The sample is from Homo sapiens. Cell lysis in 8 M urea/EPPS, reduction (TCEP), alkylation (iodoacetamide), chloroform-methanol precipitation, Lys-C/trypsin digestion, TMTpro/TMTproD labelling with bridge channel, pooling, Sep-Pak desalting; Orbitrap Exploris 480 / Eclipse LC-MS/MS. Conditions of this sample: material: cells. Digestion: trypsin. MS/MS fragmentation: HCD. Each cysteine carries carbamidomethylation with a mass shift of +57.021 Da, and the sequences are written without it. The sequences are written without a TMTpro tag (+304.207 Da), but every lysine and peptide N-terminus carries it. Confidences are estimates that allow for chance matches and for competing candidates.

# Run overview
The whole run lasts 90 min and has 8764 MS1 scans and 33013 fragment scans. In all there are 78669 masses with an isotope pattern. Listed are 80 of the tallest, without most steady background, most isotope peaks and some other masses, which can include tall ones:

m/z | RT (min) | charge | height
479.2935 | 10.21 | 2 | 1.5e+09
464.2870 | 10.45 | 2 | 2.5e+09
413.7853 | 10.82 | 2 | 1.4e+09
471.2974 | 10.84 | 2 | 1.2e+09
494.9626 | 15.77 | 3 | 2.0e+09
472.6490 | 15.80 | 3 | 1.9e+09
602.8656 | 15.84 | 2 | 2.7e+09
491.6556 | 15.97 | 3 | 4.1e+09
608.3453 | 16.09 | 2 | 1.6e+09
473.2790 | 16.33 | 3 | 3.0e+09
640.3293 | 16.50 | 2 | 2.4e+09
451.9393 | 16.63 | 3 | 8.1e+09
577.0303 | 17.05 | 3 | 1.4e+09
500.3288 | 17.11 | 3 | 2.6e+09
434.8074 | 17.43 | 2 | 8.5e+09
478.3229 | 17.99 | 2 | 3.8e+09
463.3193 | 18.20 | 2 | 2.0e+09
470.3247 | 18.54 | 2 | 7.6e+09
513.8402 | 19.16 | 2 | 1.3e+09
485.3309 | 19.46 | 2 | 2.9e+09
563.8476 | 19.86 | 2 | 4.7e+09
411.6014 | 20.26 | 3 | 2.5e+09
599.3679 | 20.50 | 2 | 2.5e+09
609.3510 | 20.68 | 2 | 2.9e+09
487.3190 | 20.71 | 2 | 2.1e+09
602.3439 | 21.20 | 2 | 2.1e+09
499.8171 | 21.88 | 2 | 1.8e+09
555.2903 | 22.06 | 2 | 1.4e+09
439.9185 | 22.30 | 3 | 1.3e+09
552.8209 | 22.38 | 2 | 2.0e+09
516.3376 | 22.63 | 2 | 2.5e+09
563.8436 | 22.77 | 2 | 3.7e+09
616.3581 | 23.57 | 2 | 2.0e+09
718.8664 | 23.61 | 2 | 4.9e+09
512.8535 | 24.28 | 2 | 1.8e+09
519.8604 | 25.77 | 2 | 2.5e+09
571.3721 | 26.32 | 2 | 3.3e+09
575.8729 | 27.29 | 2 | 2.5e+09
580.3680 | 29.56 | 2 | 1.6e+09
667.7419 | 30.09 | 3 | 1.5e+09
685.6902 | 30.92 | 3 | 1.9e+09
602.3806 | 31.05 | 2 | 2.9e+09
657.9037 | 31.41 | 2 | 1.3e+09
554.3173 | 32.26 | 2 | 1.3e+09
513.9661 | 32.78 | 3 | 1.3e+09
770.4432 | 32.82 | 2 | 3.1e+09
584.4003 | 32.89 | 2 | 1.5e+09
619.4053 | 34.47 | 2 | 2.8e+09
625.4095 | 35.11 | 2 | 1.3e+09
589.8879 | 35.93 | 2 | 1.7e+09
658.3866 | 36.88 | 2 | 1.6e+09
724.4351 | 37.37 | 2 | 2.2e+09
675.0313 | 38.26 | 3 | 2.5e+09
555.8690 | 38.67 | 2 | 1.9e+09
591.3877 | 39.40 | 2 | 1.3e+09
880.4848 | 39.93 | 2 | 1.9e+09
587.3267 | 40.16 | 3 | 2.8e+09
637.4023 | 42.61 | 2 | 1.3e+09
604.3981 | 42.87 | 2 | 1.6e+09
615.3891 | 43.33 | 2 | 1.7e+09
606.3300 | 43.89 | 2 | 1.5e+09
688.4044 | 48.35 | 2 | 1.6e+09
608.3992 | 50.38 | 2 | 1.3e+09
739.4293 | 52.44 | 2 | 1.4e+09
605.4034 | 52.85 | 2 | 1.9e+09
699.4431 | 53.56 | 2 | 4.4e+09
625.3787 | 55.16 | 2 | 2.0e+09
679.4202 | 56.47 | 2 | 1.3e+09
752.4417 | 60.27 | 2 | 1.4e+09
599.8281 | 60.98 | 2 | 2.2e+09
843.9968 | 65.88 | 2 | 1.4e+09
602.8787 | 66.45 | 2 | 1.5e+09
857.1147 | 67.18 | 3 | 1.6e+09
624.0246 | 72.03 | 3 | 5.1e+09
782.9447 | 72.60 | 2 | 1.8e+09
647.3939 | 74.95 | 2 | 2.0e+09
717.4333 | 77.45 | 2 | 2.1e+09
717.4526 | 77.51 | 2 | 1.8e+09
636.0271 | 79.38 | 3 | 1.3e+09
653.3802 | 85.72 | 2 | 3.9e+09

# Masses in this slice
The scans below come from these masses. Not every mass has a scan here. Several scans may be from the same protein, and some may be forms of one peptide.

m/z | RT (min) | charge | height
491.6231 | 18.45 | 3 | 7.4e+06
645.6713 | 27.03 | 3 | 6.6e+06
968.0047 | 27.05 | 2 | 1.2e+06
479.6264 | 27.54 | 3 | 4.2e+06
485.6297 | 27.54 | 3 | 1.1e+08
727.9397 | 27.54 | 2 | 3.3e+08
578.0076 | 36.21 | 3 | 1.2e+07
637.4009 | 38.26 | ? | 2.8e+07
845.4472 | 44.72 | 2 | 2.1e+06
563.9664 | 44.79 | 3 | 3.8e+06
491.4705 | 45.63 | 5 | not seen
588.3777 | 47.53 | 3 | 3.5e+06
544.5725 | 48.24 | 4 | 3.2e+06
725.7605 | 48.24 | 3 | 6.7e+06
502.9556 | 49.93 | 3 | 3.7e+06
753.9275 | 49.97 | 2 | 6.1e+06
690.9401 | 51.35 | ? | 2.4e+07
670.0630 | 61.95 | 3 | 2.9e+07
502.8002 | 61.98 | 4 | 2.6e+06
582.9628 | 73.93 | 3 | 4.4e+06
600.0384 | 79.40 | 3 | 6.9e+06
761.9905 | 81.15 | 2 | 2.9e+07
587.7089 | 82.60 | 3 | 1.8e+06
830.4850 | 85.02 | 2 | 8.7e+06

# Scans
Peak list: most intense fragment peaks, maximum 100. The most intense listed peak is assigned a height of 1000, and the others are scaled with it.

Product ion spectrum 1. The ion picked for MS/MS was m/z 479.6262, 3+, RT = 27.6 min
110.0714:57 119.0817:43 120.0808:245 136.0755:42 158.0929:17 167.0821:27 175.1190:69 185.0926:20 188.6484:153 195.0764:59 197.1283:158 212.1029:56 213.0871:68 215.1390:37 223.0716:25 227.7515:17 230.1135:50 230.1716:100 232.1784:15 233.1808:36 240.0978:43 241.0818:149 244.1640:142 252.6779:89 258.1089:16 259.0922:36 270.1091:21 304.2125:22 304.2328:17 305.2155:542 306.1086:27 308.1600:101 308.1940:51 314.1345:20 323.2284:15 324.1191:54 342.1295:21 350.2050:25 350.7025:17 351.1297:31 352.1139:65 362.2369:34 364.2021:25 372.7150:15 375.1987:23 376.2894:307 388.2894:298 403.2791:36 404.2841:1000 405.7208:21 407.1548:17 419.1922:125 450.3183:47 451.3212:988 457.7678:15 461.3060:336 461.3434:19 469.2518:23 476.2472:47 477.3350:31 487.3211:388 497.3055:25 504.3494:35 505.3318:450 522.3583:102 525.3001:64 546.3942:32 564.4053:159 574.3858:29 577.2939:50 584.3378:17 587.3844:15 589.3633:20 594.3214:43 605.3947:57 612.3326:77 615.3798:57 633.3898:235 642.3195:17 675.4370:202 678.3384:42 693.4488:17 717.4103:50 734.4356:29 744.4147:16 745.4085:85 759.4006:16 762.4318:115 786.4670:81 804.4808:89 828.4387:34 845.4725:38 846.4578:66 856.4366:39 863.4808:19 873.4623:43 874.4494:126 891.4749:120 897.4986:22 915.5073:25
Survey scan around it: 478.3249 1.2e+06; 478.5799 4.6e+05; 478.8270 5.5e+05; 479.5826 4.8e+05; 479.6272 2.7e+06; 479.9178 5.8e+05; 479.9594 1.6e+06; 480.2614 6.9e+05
Suggested sequence: none found

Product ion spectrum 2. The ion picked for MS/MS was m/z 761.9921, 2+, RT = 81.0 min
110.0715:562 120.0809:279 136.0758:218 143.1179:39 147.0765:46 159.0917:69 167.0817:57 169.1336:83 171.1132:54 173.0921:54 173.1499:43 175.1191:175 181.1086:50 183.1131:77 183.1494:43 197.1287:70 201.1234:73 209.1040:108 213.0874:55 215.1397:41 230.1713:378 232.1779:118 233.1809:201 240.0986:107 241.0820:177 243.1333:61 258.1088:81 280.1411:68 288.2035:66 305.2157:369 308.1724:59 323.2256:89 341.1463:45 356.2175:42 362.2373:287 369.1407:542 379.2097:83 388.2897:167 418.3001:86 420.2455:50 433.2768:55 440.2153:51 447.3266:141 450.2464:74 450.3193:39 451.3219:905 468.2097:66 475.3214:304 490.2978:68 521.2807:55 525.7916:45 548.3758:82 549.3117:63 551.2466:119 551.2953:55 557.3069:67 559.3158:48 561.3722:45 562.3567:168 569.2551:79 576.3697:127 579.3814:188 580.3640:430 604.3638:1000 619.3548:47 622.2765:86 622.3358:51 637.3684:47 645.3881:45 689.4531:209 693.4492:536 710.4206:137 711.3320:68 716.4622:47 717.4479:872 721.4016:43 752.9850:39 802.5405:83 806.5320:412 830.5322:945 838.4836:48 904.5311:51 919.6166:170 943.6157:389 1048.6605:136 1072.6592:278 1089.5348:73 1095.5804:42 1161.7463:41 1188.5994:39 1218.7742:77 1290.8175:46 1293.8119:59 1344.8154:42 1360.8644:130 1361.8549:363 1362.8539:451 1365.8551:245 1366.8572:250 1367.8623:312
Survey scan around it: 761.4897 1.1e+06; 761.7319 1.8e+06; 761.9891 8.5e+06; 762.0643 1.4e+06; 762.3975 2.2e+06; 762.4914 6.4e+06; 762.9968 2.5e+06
Suggested sequence: GIEILLEK (99%)
Assignments: 215.14 is IE-CO internal; 243.13 is IE internal; 305.22 is tag ion; 356.22 is IEI internal; 362.24 is b1; 447.33 is a2; 451.32 is y1; 475.32 is b2; 562.36 is y2-H2O; 576.37 is a3; 580.36 is y2; 604.36 is b3; 689.45 is a4; 693.45 is y3; 717.45 is b4; 752.99 is precursor-H2O++; 802.54 is a5; 806.53 is y4; 830.53 is b5; 919.62 is y5; 943.62 is b6; 1048.66 is y6; 1072.66 is b7; 1161.75 is y7

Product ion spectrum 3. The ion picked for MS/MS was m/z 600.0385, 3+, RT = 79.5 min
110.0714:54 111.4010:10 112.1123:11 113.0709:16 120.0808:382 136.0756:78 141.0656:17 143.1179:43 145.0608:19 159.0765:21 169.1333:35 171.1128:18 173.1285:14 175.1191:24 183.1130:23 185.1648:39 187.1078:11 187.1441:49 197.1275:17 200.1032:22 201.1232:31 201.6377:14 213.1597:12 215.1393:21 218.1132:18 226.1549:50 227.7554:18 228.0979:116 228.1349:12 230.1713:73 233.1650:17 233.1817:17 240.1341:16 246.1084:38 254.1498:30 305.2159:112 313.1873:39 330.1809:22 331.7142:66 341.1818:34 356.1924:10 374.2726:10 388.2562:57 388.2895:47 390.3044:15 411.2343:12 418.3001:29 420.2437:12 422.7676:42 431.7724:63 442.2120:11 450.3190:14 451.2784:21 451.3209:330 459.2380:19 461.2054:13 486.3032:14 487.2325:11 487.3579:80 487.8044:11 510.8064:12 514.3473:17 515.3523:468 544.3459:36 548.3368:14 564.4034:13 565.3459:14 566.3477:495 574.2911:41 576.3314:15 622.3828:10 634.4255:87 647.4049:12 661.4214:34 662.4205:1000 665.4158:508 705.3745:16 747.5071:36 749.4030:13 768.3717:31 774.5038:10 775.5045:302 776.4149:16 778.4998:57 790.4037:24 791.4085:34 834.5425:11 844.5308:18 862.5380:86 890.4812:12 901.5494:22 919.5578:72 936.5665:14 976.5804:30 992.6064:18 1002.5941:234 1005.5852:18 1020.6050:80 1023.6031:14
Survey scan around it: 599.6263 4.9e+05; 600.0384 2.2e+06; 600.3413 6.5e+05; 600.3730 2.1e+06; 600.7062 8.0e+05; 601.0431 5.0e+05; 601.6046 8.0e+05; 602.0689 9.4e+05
Suggested sequence: PIFISGTIVDK (99%)
Assignments: 120.08 is immonium F; 141.07 is GT-H2O internal; 145.06 is SG internal; 159.08 is GT internal; 173.13 is IS-CO internal; 183.11 is IS-H2O internal; 185.16 is IV-CO internal; 187.14 is TI-CO internal; 197.13 is TI-H2O internal; 201.12 is IS internal; 213.16 is IV internal; 215.14 is TI internal; 228.10 is SGT-H2O internal; 246.11 is SGT internal; 305.22 is tag ion; 374.27 is a1; 451.32 is y1; 487.36 is a2; 515.35 is b2; 548.34 is y2-H2O; 566.35 is y2; 634.43 is a3; 647.40 is y3-H2O; 662.42 is b3; 665.42 is y3; 747.51 is a4; 775.50 is b4; 778.50 is y4; 834.54 is a5; 844.53 is b5-H2O; 862.54 is b5; 901.55 is b6-H2O; 919.56 is b6; 936.57 is y6; 992.61 is a7; 1002.59 is b7-H2O; 1005.59 is y7-H2O; 1020.61 is b7; 1023.60 is y7

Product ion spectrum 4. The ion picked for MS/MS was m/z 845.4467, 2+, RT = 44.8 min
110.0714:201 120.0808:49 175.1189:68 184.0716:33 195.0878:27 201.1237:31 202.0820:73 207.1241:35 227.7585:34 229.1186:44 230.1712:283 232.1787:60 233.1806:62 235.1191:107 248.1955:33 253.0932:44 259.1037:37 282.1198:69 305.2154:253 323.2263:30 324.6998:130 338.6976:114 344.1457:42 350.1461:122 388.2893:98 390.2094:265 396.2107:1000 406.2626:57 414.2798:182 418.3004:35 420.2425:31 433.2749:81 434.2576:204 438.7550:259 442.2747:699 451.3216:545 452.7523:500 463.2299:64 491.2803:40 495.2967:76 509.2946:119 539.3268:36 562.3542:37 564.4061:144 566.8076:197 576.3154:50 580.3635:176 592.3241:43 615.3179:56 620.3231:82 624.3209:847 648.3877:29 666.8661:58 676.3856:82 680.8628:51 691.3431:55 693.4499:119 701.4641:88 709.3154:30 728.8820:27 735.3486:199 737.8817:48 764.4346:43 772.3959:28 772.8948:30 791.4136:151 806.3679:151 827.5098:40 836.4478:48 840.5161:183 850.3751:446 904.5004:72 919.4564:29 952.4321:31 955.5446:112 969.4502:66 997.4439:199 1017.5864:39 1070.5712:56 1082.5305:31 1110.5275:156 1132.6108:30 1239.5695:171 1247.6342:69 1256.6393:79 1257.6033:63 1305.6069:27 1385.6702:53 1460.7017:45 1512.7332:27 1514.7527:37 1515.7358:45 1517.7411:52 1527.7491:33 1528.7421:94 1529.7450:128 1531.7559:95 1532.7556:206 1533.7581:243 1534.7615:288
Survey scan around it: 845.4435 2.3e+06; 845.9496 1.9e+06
Suggested sequence: EGEDDFLEK (99%)
Assignments: 120.08 is immonium F; 305.22 is tag ion; 406.26 is a1; 434.26 is b1; 451.32 is y1; 491.28 is b2; 562.35 is y2-H2O; 580.36 is y2; 592.32 is a3; 620.32 is b3; 693.45 is y3; 735.35 is b4; 836.45 is precursor-H2O++; 840.52 is y4; 850.38 is b5; 955.54 is y5; 969.45 is a6; 997.44 is b6; 1070.57 is y6; 1082.53 is a7; 1110.53 is b7; 1239.57 is b8; 1256.64 is y8

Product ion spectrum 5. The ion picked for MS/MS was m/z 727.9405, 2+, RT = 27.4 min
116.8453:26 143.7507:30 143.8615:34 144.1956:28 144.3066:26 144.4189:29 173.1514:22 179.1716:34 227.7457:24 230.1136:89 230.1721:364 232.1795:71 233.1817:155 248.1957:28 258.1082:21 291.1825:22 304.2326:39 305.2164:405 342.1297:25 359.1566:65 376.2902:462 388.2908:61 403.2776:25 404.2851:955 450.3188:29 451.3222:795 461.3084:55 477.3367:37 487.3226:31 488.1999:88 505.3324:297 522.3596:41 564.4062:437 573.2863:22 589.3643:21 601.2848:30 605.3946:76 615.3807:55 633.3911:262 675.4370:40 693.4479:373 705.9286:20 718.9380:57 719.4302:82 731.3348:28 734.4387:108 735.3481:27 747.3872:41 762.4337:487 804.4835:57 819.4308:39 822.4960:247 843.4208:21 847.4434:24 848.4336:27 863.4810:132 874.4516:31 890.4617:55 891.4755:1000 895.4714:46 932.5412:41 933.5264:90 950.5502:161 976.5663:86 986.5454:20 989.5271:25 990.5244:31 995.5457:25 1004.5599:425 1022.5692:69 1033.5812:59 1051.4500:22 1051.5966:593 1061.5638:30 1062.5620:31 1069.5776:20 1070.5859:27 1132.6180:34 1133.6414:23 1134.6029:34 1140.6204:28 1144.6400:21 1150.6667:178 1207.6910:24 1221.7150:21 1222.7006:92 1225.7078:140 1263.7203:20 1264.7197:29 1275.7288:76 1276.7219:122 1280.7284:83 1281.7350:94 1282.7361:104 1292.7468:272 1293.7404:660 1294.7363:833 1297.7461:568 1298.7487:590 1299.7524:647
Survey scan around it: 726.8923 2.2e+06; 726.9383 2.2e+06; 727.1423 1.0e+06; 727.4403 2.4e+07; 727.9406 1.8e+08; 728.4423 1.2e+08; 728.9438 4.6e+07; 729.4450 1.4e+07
Suggested sequence: VTQEEIK (99%)
Assignments: 230.11 is TQ internal; 258.11 is QE internal; 305.22 is tag ion; 359.16 is TQE internal; 376.29 is a1; 404.29 is b1; 451.32 is y1; 477.34 is a2; 487.32 is b2-H2O; 488.20 is TQEE internal; 505.33 is b2; 564.41 is y2; 605.39 is a3; 615.38 is b3-H2O; 633.39 is b3; 675.44 is y3-H2O; 693.45 is y3; 718.94 is precursor-H2O++; 719.43 is precursor-NH3++; 734.44 is a4; 762.43 is b4; 804.48 is y4-H2O; 822.50 is y4; 863.48 is a5; 874.45 is b5-NH3; 891.48 is b5; 932.54 is y5-H2O; 933.53 is y5-NH3; 950.55 is y5; 976.57 is a6; 986.55 is b6-H2O; 1004.56 is b6; 1033.58 is y6-H2O; 1051.60 is y6

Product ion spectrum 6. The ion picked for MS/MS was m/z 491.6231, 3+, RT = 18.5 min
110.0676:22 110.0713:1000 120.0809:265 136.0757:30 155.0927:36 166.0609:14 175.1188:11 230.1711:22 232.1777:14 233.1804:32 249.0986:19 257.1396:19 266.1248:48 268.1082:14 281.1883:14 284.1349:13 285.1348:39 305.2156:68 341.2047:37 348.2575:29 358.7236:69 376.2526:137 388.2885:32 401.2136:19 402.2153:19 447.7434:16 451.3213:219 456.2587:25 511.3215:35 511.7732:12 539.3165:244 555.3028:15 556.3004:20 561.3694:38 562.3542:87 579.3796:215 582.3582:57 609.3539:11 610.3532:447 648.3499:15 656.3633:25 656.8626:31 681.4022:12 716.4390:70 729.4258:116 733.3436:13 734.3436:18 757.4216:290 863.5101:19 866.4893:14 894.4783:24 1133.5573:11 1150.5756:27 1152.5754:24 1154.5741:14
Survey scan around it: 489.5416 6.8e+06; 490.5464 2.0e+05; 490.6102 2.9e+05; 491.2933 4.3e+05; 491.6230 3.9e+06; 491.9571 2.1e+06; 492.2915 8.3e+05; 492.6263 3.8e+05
Suggested sequence: AYAFHQK (99%)
Assignments: 110.07 is immonium H; 120.08 is immonium F; 136.08 is immonium Y; 257.14 is FH-CO internal; 266.12 is HQ internal; 285.13 is FH internal; 305.22 is tag ion; 348.26 is a1; 358.72 is y3++; 376.25 is b1; 447.74 is b5++; 451.32 is y1; 511.32 is a2; 511.77 is b6++; 539.32 is b2; 561.37 is y2-H2O; 562.35 is y2-NH3; 579.38 is y2; 582.36 is a3; 610.35 is b3; 716.44 is y3; 729.43 is a4; 757.42 is b4; 863.51 is y4; 866.49 is a5; 894.48 is b5

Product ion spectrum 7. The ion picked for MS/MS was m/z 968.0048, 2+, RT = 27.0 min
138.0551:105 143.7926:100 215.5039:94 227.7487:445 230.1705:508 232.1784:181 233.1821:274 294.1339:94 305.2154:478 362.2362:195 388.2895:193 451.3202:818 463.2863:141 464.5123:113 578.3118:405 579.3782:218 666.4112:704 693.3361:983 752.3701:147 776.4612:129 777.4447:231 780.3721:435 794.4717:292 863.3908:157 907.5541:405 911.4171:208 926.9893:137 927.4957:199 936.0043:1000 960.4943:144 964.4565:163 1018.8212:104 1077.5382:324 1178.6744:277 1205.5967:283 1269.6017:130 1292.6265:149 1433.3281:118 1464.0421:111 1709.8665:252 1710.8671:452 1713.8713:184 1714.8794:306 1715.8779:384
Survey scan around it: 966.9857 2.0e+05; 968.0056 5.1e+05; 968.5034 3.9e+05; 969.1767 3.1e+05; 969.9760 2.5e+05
Suggested sequence: GTDDSM(ox)TLQSQK (99%)
Assignments: 305.22 is tag ion; 362.24 is b1; 451.32 is y1; 463.29 is b2; 578.31 is b3; 579.38 is y2; 666.41 is y3; 693.34 is b4; 752.37 is a5; 776.46 is y4-H2O; 777.44 is y4-NH3; 780.37 is b5; 794.47 is y4; 907.55 is y5; 936.00 is precursor-CH4SO++; 964.46 is b7-CH4SO; 1077.54 is b8-CH4SO; 1178.67 is y8-CH4SO; 1205.60 is b9-CH4SO; 1269.60 is b9; 1292.63 is b10-CH4SO

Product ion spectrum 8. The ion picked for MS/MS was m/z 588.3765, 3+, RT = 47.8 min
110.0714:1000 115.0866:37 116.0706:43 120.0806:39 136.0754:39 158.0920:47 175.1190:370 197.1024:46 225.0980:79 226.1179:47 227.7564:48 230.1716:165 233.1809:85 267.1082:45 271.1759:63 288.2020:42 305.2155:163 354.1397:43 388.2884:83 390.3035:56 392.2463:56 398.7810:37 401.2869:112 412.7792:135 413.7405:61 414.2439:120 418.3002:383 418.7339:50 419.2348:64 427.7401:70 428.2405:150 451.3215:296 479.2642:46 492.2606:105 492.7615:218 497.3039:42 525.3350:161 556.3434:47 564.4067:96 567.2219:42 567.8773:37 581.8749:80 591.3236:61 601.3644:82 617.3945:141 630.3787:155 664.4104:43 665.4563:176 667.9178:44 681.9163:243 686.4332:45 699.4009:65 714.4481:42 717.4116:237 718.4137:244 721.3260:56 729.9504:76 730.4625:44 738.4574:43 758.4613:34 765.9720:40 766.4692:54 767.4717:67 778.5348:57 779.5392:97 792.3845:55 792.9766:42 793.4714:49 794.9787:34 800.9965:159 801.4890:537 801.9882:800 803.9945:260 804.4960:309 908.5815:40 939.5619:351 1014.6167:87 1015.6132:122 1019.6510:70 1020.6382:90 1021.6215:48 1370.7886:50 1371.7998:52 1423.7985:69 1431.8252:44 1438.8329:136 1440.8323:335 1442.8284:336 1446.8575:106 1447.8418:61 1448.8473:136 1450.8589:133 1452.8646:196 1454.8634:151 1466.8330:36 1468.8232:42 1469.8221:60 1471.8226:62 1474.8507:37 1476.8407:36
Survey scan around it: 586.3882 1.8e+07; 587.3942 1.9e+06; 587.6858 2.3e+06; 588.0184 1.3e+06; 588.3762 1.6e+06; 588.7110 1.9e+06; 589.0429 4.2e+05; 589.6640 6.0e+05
Suggested sequence: SKPQIAEIIR (99%)
Assignments: 158.09 is y1-NH3; 175.12 is y1; 271.18 is y2-NH3; 288.20 is y2; 305.22 is tag ion; 392.25 is b1; 401.29 is y3; 412.78 is b2++; 525.34 is b4++; 581.87 is b5++; 601.36 is y5; 617.39 is b6++; 681.92 is b7++; 686.43 is y9++; 714.45 is y6; 729.95 is b8-NH3++; 738.46 is b8++; 939.56 is y8

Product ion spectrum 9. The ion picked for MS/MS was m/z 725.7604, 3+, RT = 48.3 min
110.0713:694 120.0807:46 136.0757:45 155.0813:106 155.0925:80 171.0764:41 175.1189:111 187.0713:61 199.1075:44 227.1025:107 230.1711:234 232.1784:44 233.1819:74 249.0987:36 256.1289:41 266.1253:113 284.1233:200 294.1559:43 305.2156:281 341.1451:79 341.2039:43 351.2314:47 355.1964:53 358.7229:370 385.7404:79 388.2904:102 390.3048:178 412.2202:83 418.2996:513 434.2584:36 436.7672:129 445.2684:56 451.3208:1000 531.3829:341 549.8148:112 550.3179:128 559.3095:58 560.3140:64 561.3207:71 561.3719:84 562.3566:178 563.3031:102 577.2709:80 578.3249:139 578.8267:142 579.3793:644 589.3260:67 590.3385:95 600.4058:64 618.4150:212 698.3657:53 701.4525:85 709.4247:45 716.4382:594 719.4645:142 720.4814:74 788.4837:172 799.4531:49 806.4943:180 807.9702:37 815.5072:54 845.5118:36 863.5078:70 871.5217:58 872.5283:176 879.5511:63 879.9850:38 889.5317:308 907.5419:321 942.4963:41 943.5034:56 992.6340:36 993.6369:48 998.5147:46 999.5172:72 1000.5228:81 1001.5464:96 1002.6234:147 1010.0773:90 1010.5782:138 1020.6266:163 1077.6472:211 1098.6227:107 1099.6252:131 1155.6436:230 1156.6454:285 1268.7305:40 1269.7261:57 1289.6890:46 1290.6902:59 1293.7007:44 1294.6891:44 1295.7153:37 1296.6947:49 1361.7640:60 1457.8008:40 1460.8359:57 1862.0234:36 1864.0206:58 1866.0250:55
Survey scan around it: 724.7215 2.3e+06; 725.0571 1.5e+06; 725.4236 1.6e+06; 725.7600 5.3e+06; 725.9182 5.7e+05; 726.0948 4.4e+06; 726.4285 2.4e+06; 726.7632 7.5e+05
Suggested sequence: ILSTSTIGPEGVHQK (99%)
Assignments: 110.07 is immonium H; 155.08 is GP internal; 187.07 is EG internal; 199.11 is PE-CO internal; 227.10 is PE internal; 266.13 is HQ internal; 284.12 is GPE internal; 294.16 is GVH internal; 305.22 is tag ion; 341.15 is GPEG internal; 358.72 is y3++; 390.30 is a1; 418.30 is b1; 436.77 is y5++; 451.32 is y1; 531.38 is b2; 549.81 is y7++; 550.32 is y7++ M+1; 561.37 is y2-H2O; 562.36 is y2-NH3; 578.32 is y8++; 578.83 is y8++ M+1; 579.38 is y2; 600.41 is b3-H2O; 618.42 is b3; 701.45 is b4-H2O; 716.44 is y3; 719.46 is b4; 788.48 is b5-H2O; 806.49 is b5; 815.51 is y4; 872.53 is y5; 879.55 is a6; 889.53 is b6-H2O; 907.54 is b6; 992.63 is a7; 1002.62 is b7-H2O; 1020.63 is b7; 1077.65 is b8; 1098.62 is y7; 1099.63 is y7 M+1; 1155.64 is y8; 1156.65 is y8 M+1; 1268.73 is y9; 1269.73 is y9 M+1

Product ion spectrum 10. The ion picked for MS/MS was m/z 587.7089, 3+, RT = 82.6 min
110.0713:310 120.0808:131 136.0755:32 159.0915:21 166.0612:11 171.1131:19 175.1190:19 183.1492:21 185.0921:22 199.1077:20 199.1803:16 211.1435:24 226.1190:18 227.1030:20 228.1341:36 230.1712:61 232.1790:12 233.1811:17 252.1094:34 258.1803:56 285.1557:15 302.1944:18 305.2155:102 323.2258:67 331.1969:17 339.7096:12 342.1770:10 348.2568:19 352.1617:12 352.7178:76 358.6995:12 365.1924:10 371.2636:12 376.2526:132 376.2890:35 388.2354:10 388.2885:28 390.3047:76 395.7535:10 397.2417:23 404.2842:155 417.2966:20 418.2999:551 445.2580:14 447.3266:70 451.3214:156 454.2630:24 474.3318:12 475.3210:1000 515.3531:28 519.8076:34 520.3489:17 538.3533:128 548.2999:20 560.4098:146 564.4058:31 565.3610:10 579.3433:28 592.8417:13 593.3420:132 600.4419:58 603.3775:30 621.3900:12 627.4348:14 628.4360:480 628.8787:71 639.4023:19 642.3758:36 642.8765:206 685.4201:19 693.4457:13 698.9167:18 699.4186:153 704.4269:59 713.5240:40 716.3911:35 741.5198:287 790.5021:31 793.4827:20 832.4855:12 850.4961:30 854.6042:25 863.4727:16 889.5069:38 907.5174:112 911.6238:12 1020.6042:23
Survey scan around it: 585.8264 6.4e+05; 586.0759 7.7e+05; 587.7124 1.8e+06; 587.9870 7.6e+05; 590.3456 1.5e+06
Suggested sequence: IPLLIGGAT(-h2o)TSK (50%); else IPLLIGGATT(-h2o)SK (35%)
Assignments for the first candidate: 228.13 is IGG internal; 305.22 is tag ion; 352.72 is y4-H2O++; 388.24 is y5-H2O++; 390.30 is a1; 397.24 is y5++; 418.30 is b1; 445.26 is y7-H2O++; 451.32 is y1; 454.26 is y7++; 515.35 is b2; 538.35 is y2; 600.44 is a3; 621.39 is y3-H2O; 628.44 is b3; 639.40 is y3; 704.43 is y4-H2O; 713.52 is a4; 741.52 is b4; 793.48 is y5; 832.49 is y6-H2O; 850.50 is y6; 854.60 is b5; 889.51 is y7-H2O; 907.52 is y7; 911.62 is b6; 1020.60 is y8

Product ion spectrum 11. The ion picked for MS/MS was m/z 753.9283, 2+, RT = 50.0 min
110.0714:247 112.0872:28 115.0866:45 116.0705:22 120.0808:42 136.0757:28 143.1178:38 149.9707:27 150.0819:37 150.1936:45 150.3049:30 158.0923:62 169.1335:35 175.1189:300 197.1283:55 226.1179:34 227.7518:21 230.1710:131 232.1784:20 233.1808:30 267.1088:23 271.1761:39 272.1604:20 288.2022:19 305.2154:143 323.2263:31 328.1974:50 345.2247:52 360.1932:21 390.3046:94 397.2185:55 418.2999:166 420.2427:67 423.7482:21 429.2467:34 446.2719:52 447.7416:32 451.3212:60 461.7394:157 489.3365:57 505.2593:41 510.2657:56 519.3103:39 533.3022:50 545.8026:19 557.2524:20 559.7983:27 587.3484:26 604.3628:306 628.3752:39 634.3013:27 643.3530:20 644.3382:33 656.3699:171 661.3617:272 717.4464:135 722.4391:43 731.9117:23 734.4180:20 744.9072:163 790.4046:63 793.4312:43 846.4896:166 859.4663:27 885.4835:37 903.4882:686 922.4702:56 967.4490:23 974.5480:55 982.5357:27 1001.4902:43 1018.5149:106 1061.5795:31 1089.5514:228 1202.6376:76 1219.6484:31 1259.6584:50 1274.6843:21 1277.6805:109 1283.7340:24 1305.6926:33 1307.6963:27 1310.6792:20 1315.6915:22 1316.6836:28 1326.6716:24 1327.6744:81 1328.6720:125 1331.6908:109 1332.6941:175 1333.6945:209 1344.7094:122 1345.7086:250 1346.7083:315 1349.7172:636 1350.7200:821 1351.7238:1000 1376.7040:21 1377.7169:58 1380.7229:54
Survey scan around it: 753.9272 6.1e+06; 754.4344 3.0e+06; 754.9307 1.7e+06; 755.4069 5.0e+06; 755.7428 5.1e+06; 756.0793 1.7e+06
Suggested sequence: LADIEQSTGIR (99%)
Assignments: 112.09 is immonium R-NH3; 158.09 is y1-NH3; 175.12 is y1; 271.18 is y2-NH3; 272.16 is TGI internal; 288.20 is y2; 305.22 is tag ion; 328.20 is y3-NH3; 345.22 is y3; 390.30 is a1; 418.30 is b1; 429.25 is y4-NH3; 446.27 is y4; 489.34 is b2; 533.30 is y5; 604.36 is b3; 643.35 is y6-H2O; 644.34 is y6-NH3; 661.36 is y6; 717.45 is b4; 790.40 is y7; 846.49 is b5; 885.48 is y8-H2O; 903.49 is y8; 974.55 is b6; 1001.49 is y9-NH3; 1018.51 is y9; 1061.58 is b7; 1089.55 is y10; 1219.65 is b9

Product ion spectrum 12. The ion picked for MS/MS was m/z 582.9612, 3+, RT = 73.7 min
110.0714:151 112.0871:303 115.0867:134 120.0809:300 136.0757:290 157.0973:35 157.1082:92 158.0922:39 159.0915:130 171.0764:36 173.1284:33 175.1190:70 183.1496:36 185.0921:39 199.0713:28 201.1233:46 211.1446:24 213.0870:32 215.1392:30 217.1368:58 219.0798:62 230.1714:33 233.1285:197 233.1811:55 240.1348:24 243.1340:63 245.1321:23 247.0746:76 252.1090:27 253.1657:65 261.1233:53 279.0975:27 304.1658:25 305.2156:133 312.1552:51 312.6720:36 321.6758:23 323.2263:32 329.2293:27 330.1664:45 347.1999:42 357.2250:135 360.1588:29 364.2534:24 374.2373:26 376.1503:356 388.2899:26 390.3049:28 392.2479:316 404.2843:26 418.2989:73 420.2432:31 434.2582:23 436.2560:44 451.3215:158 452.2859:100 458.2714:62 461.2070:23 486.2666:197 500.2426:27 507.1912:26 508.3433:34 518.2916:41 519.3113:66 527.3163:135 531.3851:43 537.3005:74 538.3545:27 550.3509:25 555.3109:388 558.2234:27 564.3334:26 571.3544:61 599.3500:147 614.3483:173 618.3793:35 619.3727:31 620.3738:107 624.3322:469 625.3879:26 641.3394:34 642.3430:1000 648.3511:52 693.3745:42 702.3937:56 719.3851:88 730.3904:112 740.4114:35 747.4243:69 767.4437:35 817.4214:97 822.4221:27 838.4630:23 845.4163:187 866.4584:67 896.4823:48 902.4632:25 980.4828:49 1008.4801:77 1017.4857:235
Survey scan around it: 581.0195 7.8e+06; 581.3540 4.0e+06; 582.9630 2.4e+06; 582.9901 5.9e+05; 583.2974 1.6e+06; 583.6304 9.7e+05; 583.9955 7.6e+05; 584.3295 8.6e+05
Suggested sequence: SYSPYDMLES(-h2o)IR (75%)
Assignments: 112.09 is immonium R-NH3; 136.08 is immonium Y; 157.10 is SP-CO internal; 157.11 is y1-H2O; 158.09 is y1-NH3; 171.08 is ES(-h2o)-CO internal; 175.12 is y1; 185.09 is SP internal; 199.07 is ES(-h2o) internal; 215.14 is LE-CO internal; 217.14 is ML-CO internal; 219.08 is DM-CO internal; 233.13 is PY-CO internal; 243.13 is LE internal; 245.13 is ML internal; 247.07 is DM internal; 261.12 is PY internal; 279.10 is YD internal; 305.22 is tag ion; 312.16 is LES(-h2o) internal; 357.23 is y3; 360.16 is DML internal; 364.25 is a1; 376.15 is PYD internal; 392.25 is b1; 486.27 is y4; 507.19 is PYDM internal; 527.32 is a2; 537.30 is b2-H2O; 555.31 is b2; 599.35 is y5; 614.35 is a3; 624.33 is b3-H2O; 642.34 is b3; 730.39 is y6; 845.42 is y7; 902.46 is b5; 1008.48 is y8; 1017.49 is b6

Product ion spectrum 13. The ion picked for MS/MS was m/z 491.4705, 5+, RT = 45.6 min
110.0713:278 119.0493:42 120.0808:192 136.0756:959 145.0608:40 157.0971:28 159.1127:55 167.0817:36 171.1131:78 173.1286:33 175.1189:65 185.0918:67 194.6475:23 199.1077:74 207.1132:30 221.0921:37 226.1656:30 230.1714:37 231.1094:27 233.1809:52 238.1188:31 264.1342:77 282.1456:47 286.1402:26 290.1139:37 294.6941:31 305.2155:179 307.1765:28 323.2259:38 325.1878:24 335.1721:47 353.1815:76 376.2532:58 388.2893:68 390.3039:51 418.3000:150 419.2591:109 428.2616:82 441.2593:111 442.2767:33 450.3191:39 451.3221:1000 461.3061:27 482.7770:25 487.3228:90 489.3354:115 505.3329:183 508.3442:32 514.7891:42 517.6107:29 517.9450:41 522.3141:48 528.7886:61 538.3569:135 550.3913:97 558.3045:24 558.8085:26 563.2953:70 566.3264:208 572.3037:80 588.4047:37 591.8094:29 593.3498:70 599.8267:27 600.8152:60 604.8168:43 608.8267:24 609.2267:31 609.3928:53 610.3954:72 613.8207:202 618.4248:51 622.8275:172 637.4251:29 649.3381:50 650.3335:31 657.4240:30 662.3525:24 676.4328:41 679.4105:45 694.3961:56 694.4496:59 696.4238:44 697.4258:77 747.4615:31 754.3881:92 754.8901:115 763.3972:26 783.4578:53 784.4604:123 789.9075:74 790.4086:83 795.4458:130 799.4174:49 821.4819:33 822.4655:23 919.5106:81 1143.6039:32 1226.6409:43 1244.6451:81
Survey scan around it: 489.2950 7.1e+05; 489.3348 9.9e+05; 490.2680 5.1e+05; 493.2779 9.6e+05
Suggested sequence: LSLEGDHSTPPSAYGSVK (99%)
Assignments: 110.07 is immonium H; 136.08 is immonium Y; 145.06 is GS internal; 157.10 is PS-CO internal; 167.08 is PS-H2O internal; 171.11 is TP-CO internal; 185.09 is PS internal; 199.11 is TP internal; 221.09 is YG internal; 226.17 is y1++; 264.13 is PPS-H2O internal; 282.15 is PPS internal; 286.14 is STP internal; 305.22 is tag ion; 353.18 is PPSA internal; 390.30 is a1; 418.30 is b1; 451.32 is y1; 487.32 is b2-H2O; 505.33 is b2; 528.79 is b7++; 550.39 is y2; 563.30 is b8-H2O++; 572.30 is b8++; 613.82 is b9-H2O++; 618.42 is b3; 622.83 is b9++; 637.43 is y3; 650.33 is y16+++; 662.35 is b10-H2O++; 676.43 is y4-H2O; 694.45 is y4; 747.46 is b4; 754.39 is b12-H2O++; 754.89 is b12-H2O++ M+1; 763.40 is b12++; 789.91 is b13-H2O++; 790.41 is b13-H2O++ M+1; 919.51 is b6; 1143.60 is b8; 1226.64 is b9-H2O; 1244.65 is b9

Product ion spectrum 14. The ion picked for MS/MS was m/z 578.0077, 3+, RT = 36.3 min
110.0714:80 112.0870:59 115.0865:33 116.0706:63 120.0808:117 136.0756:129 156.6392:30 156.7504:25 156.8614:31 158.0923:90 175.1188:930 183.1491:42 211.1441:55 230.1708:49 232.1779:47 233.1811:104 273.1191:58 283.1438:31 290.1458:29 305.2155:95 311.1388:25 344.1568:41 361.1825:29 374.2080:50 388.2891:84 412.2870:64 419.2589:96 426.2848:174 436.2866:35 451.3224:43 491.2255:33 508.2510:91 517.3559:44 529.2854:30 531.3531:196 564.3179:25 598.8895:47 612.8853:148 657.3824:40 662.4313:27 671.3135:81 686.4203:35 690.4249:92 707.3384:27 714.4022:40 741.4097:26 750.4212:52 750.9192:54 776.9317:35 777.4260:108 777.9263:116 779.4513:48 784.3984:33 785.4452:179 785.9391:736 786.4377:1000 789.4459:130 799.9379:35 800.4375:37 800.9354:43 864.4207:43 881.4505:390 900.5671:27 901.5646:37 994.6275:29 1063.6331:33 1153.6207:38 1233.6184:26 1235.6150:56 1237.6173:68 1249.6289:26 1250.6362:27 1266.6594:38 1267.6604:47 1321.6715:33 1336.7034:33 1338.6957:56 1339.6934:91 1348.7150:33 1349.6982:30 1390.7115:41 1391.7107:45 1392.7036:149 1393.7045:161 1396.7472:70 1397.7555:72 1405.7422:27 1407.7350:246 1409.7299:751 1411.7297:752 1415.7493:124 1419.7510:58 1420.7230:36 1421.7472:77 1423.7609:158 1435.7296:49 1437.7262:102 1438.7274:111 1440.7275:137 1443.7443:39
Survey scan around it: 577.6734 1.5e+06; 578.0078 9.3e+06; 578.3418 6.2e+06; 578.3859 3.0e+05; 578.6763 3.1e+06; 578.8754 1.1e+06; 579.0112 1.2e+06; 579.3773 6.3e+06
Suggested sequence: NKPLYFADR (99%)
Assignments: 112.09 is immonium R-NH3; 120.08 is immonium F; 136.08 is immonium Y; 158.09 is y1-NH3; 175.12 is y1; 273.12 is y2-NH3; 290.15 is y2; 305.22 is tag ion; 344.16 is y3-NH3; 361.18 is y3; 374.21 is PLY internal; 419.26 is b1; 426.28 is b2++; 491.23 is y4-NH3; 508.25 is y4; 531.35 is b4++; 612.89 is b5++; 657.38 is y8++; 671.31 is y5; 686.42 is b6++; 707.34 is PLYFAD internal; 779.45 is b8++; 784.40 is y6; 864.42 is y7-NH3; 881.45 is y7

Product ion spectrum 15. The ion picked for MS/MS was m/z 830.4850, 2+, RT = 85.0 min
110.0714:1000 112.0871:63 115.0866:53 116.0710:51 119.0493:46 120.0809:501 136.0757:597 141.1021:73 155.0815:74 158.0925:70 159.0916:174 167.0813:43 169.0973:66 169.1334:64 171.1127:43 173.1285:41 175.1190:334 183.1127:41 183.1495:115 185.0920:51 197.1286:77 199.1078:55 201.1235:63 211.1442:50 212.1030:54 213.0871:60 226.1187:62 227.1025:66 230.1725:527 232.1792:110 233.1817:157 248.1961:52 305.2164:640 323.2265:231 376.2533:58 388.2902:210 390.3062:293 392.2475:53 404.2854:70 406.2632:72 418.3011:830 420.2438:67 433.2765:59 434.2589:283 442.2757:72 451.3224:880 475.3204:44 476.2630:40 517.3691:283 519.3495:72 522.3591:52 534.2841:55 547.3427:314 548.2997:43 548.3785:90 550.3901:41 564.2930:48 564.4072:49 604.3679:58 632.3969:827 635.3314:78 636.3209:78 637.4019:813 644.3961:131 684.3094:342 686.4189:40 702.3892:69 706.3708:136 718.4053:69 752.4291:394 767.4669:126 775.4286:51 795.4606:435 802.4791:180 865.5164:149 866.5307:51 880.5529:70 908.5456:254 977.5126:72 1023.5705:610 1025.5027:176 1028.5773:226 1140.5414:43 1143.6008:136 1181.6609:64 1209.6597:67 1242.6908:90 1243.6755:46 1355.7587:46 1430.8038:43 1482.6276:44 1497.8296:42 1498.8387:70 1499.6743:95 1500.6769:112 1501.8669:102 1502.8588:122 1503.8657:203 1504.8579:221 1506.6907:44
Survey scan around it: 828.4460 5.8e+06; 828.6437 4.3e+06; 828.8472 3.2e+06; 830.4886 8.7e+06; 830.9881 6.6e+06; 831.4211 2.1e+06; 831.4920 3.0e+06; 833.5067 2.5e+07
Suggested sequence: LVDYIDWK (99%)
Assignments: 136.08 is immonium Y; 159.09 is immonium W; 305.22 is tag ion; 390.31 is a1; 418.30 is b1; 451.32 is y1; 517.37 is b2; 632.40 is b3; 637.40 is y2; 752.43 is y3; 767.47 is a4; 795.46 is b4; 865.52 is y4; 880.55 is a5; 908.55 is b5; 1023.57 is b6; 1028.58 is y5; 1143.60 is y6; 1181.66 is a7; 1209.66 is b7

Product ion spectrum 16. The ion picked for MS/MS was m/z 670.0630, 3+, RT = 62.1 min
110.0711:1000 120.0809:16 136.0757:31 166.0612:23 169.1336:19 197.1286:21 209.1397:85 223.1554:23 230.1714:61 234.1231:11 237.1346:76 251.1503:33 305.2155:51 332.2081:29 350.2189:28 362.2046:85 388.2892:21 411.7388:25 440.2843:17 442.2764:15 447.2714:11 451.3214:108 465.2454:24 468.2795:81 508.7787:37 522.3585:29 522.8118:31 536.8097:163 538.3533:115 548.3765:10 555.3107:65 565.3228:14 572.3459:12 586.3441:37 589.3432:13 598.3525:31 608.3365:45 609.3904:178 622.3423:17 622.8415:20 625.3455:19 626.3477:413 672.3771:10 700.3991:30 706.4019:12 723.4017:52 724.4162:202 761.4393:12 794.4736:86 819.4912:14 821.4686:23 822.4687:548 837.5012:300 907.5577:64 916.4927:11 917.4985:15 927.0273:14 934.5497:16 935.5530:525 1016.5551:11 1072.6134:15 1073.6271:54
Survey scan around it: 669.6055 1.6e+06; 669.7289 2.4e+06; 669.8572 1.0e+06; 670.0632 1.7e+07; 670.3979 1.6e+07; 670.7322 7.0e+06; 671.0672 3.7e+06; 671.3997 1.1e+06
Suggested sequence: YSAPVIHVLDASK (99%)
Assignments: 110.07 is immonium H; 136.08 is immonium Y; 169.13 is PV-CO internal; 197.13 is PV internal; 209.14 is HV-CO internal; 223.16 is IH-CO internal; 237.13 is HV internal; 251.15 is IH internal; 305.22 is tag ion; 350.22 is VIH internal; 440.28 is a1; 447.27 is PVIH internal; 451.32 is y1; 465.25 is HVLD internal; 468.28 is b1; 536.81 is b7++; 538.35 is y2; 555.31 is b2; 586.34 is b8++; 598.35 is a3; 608.34 is b3-H2O; 609.39 is y3; 626.35 is b3; 700.40 is b10++; 706.40 is y4-H2O; 723.40 is b4; 724.42 is y4; 794.47 is a5; 819.49 is y5-H2O; 822.47 is b5; 837.50 is y5; 907.56 is a6; 935.55 is b6; 1072.61 is b7; 1073.63 is y7

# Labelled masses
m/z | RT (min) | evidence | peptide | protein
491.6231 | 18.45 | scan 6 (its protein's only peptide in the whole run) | AYAFHQK | SH2D4A (rests on one peptide)
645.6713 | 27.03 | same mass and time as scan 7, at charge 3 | GTDDSM(ox)TLQSQK | SAP18
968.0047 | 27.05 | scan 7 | GTDDSM(ox)TLQSQK | SAP18
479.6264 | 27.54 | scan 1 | unlabelled | -
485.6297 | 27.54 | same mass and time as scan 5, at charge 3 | VTQEEIK | SAP18
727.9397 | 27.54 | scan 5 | VTQEEIK | SAP18
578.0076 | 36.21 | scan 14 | NKPLYFADR | ANXA2
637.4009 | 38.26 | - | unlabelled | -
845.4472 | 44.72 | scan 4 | EGEDDFLEK | MTR
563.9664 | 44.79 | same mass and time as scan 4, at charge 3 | EGEDDFLEK | MTR
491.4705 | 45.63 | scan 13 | LSLEGDHSTPPSAYGSVK | ANXA2 (or a close relative)
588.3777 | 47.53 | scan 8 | SKPQIAEIIR | PUM3
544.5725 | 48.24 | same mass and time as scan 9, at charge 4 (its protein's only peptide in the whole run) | ILSTSTIGPEGVHQK | PALM2AKAP2 (or a close relative) (rests on one peptide)
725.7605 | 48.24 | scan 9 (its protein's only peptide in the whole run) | ILSTSTIGPEGVHQK | PALM2AKAP2 (or a close relative) (rests on one peptide)
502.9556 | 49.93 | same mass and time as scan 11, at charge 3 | LADIEQSTGIR | MTR
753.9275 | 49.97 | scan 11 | LADIEQSTGIR | MTR
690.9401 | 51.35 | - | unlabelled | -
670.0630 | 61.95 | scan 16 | YSAPVIHVLDASK | MTR
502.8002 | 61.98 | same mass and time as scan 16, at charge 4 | YSAPVIHVLDASK | MTR
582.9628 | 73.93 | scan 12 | SYSPYDMLES(-h2o)IR (uncertain) | ANXA2 (or a close relative), if the peptide is right
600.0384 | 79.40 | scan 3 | PIFISGTIVDK | MTR
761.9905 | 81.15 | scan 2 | GIEILLEK | PUM3
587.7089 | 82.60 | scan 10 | IPLLIGGAT(-h2o)TSK (site uncertain) | MTR
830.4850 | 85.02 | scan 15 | LVDYIDWK | MTR

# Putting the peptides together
- Scans 2 and 8: 2 peptides of Pumilio homolog 3 (PUM3, Q15397). These scans cover residues 227-236 and 638-645 of its 648 residues.
- Scans 3, 4, 10, 11, 15 and 16: 6 peptides of Methionine synthase (MTR, Q99707). These scans cover residues 221-231, 476-484, 854-865, 876-888, 969-976 and 1192-1202 of its 1265 residues.
- Scans 5 and 7: 2 peptides of Histone deacetylase complex subunit SAP18 (SAP18, O00422). These scans cover residues 7-13 and 115-126 of its 153 residues.
- Scans 13 and 14: 2 peptides of Annexin A2 (ANXA2, P07355). These scans cover residues 11-28 and 265-273 of its 339 residues. 1 of the peptides could also come from a close relative. Scan 12 may belong here too.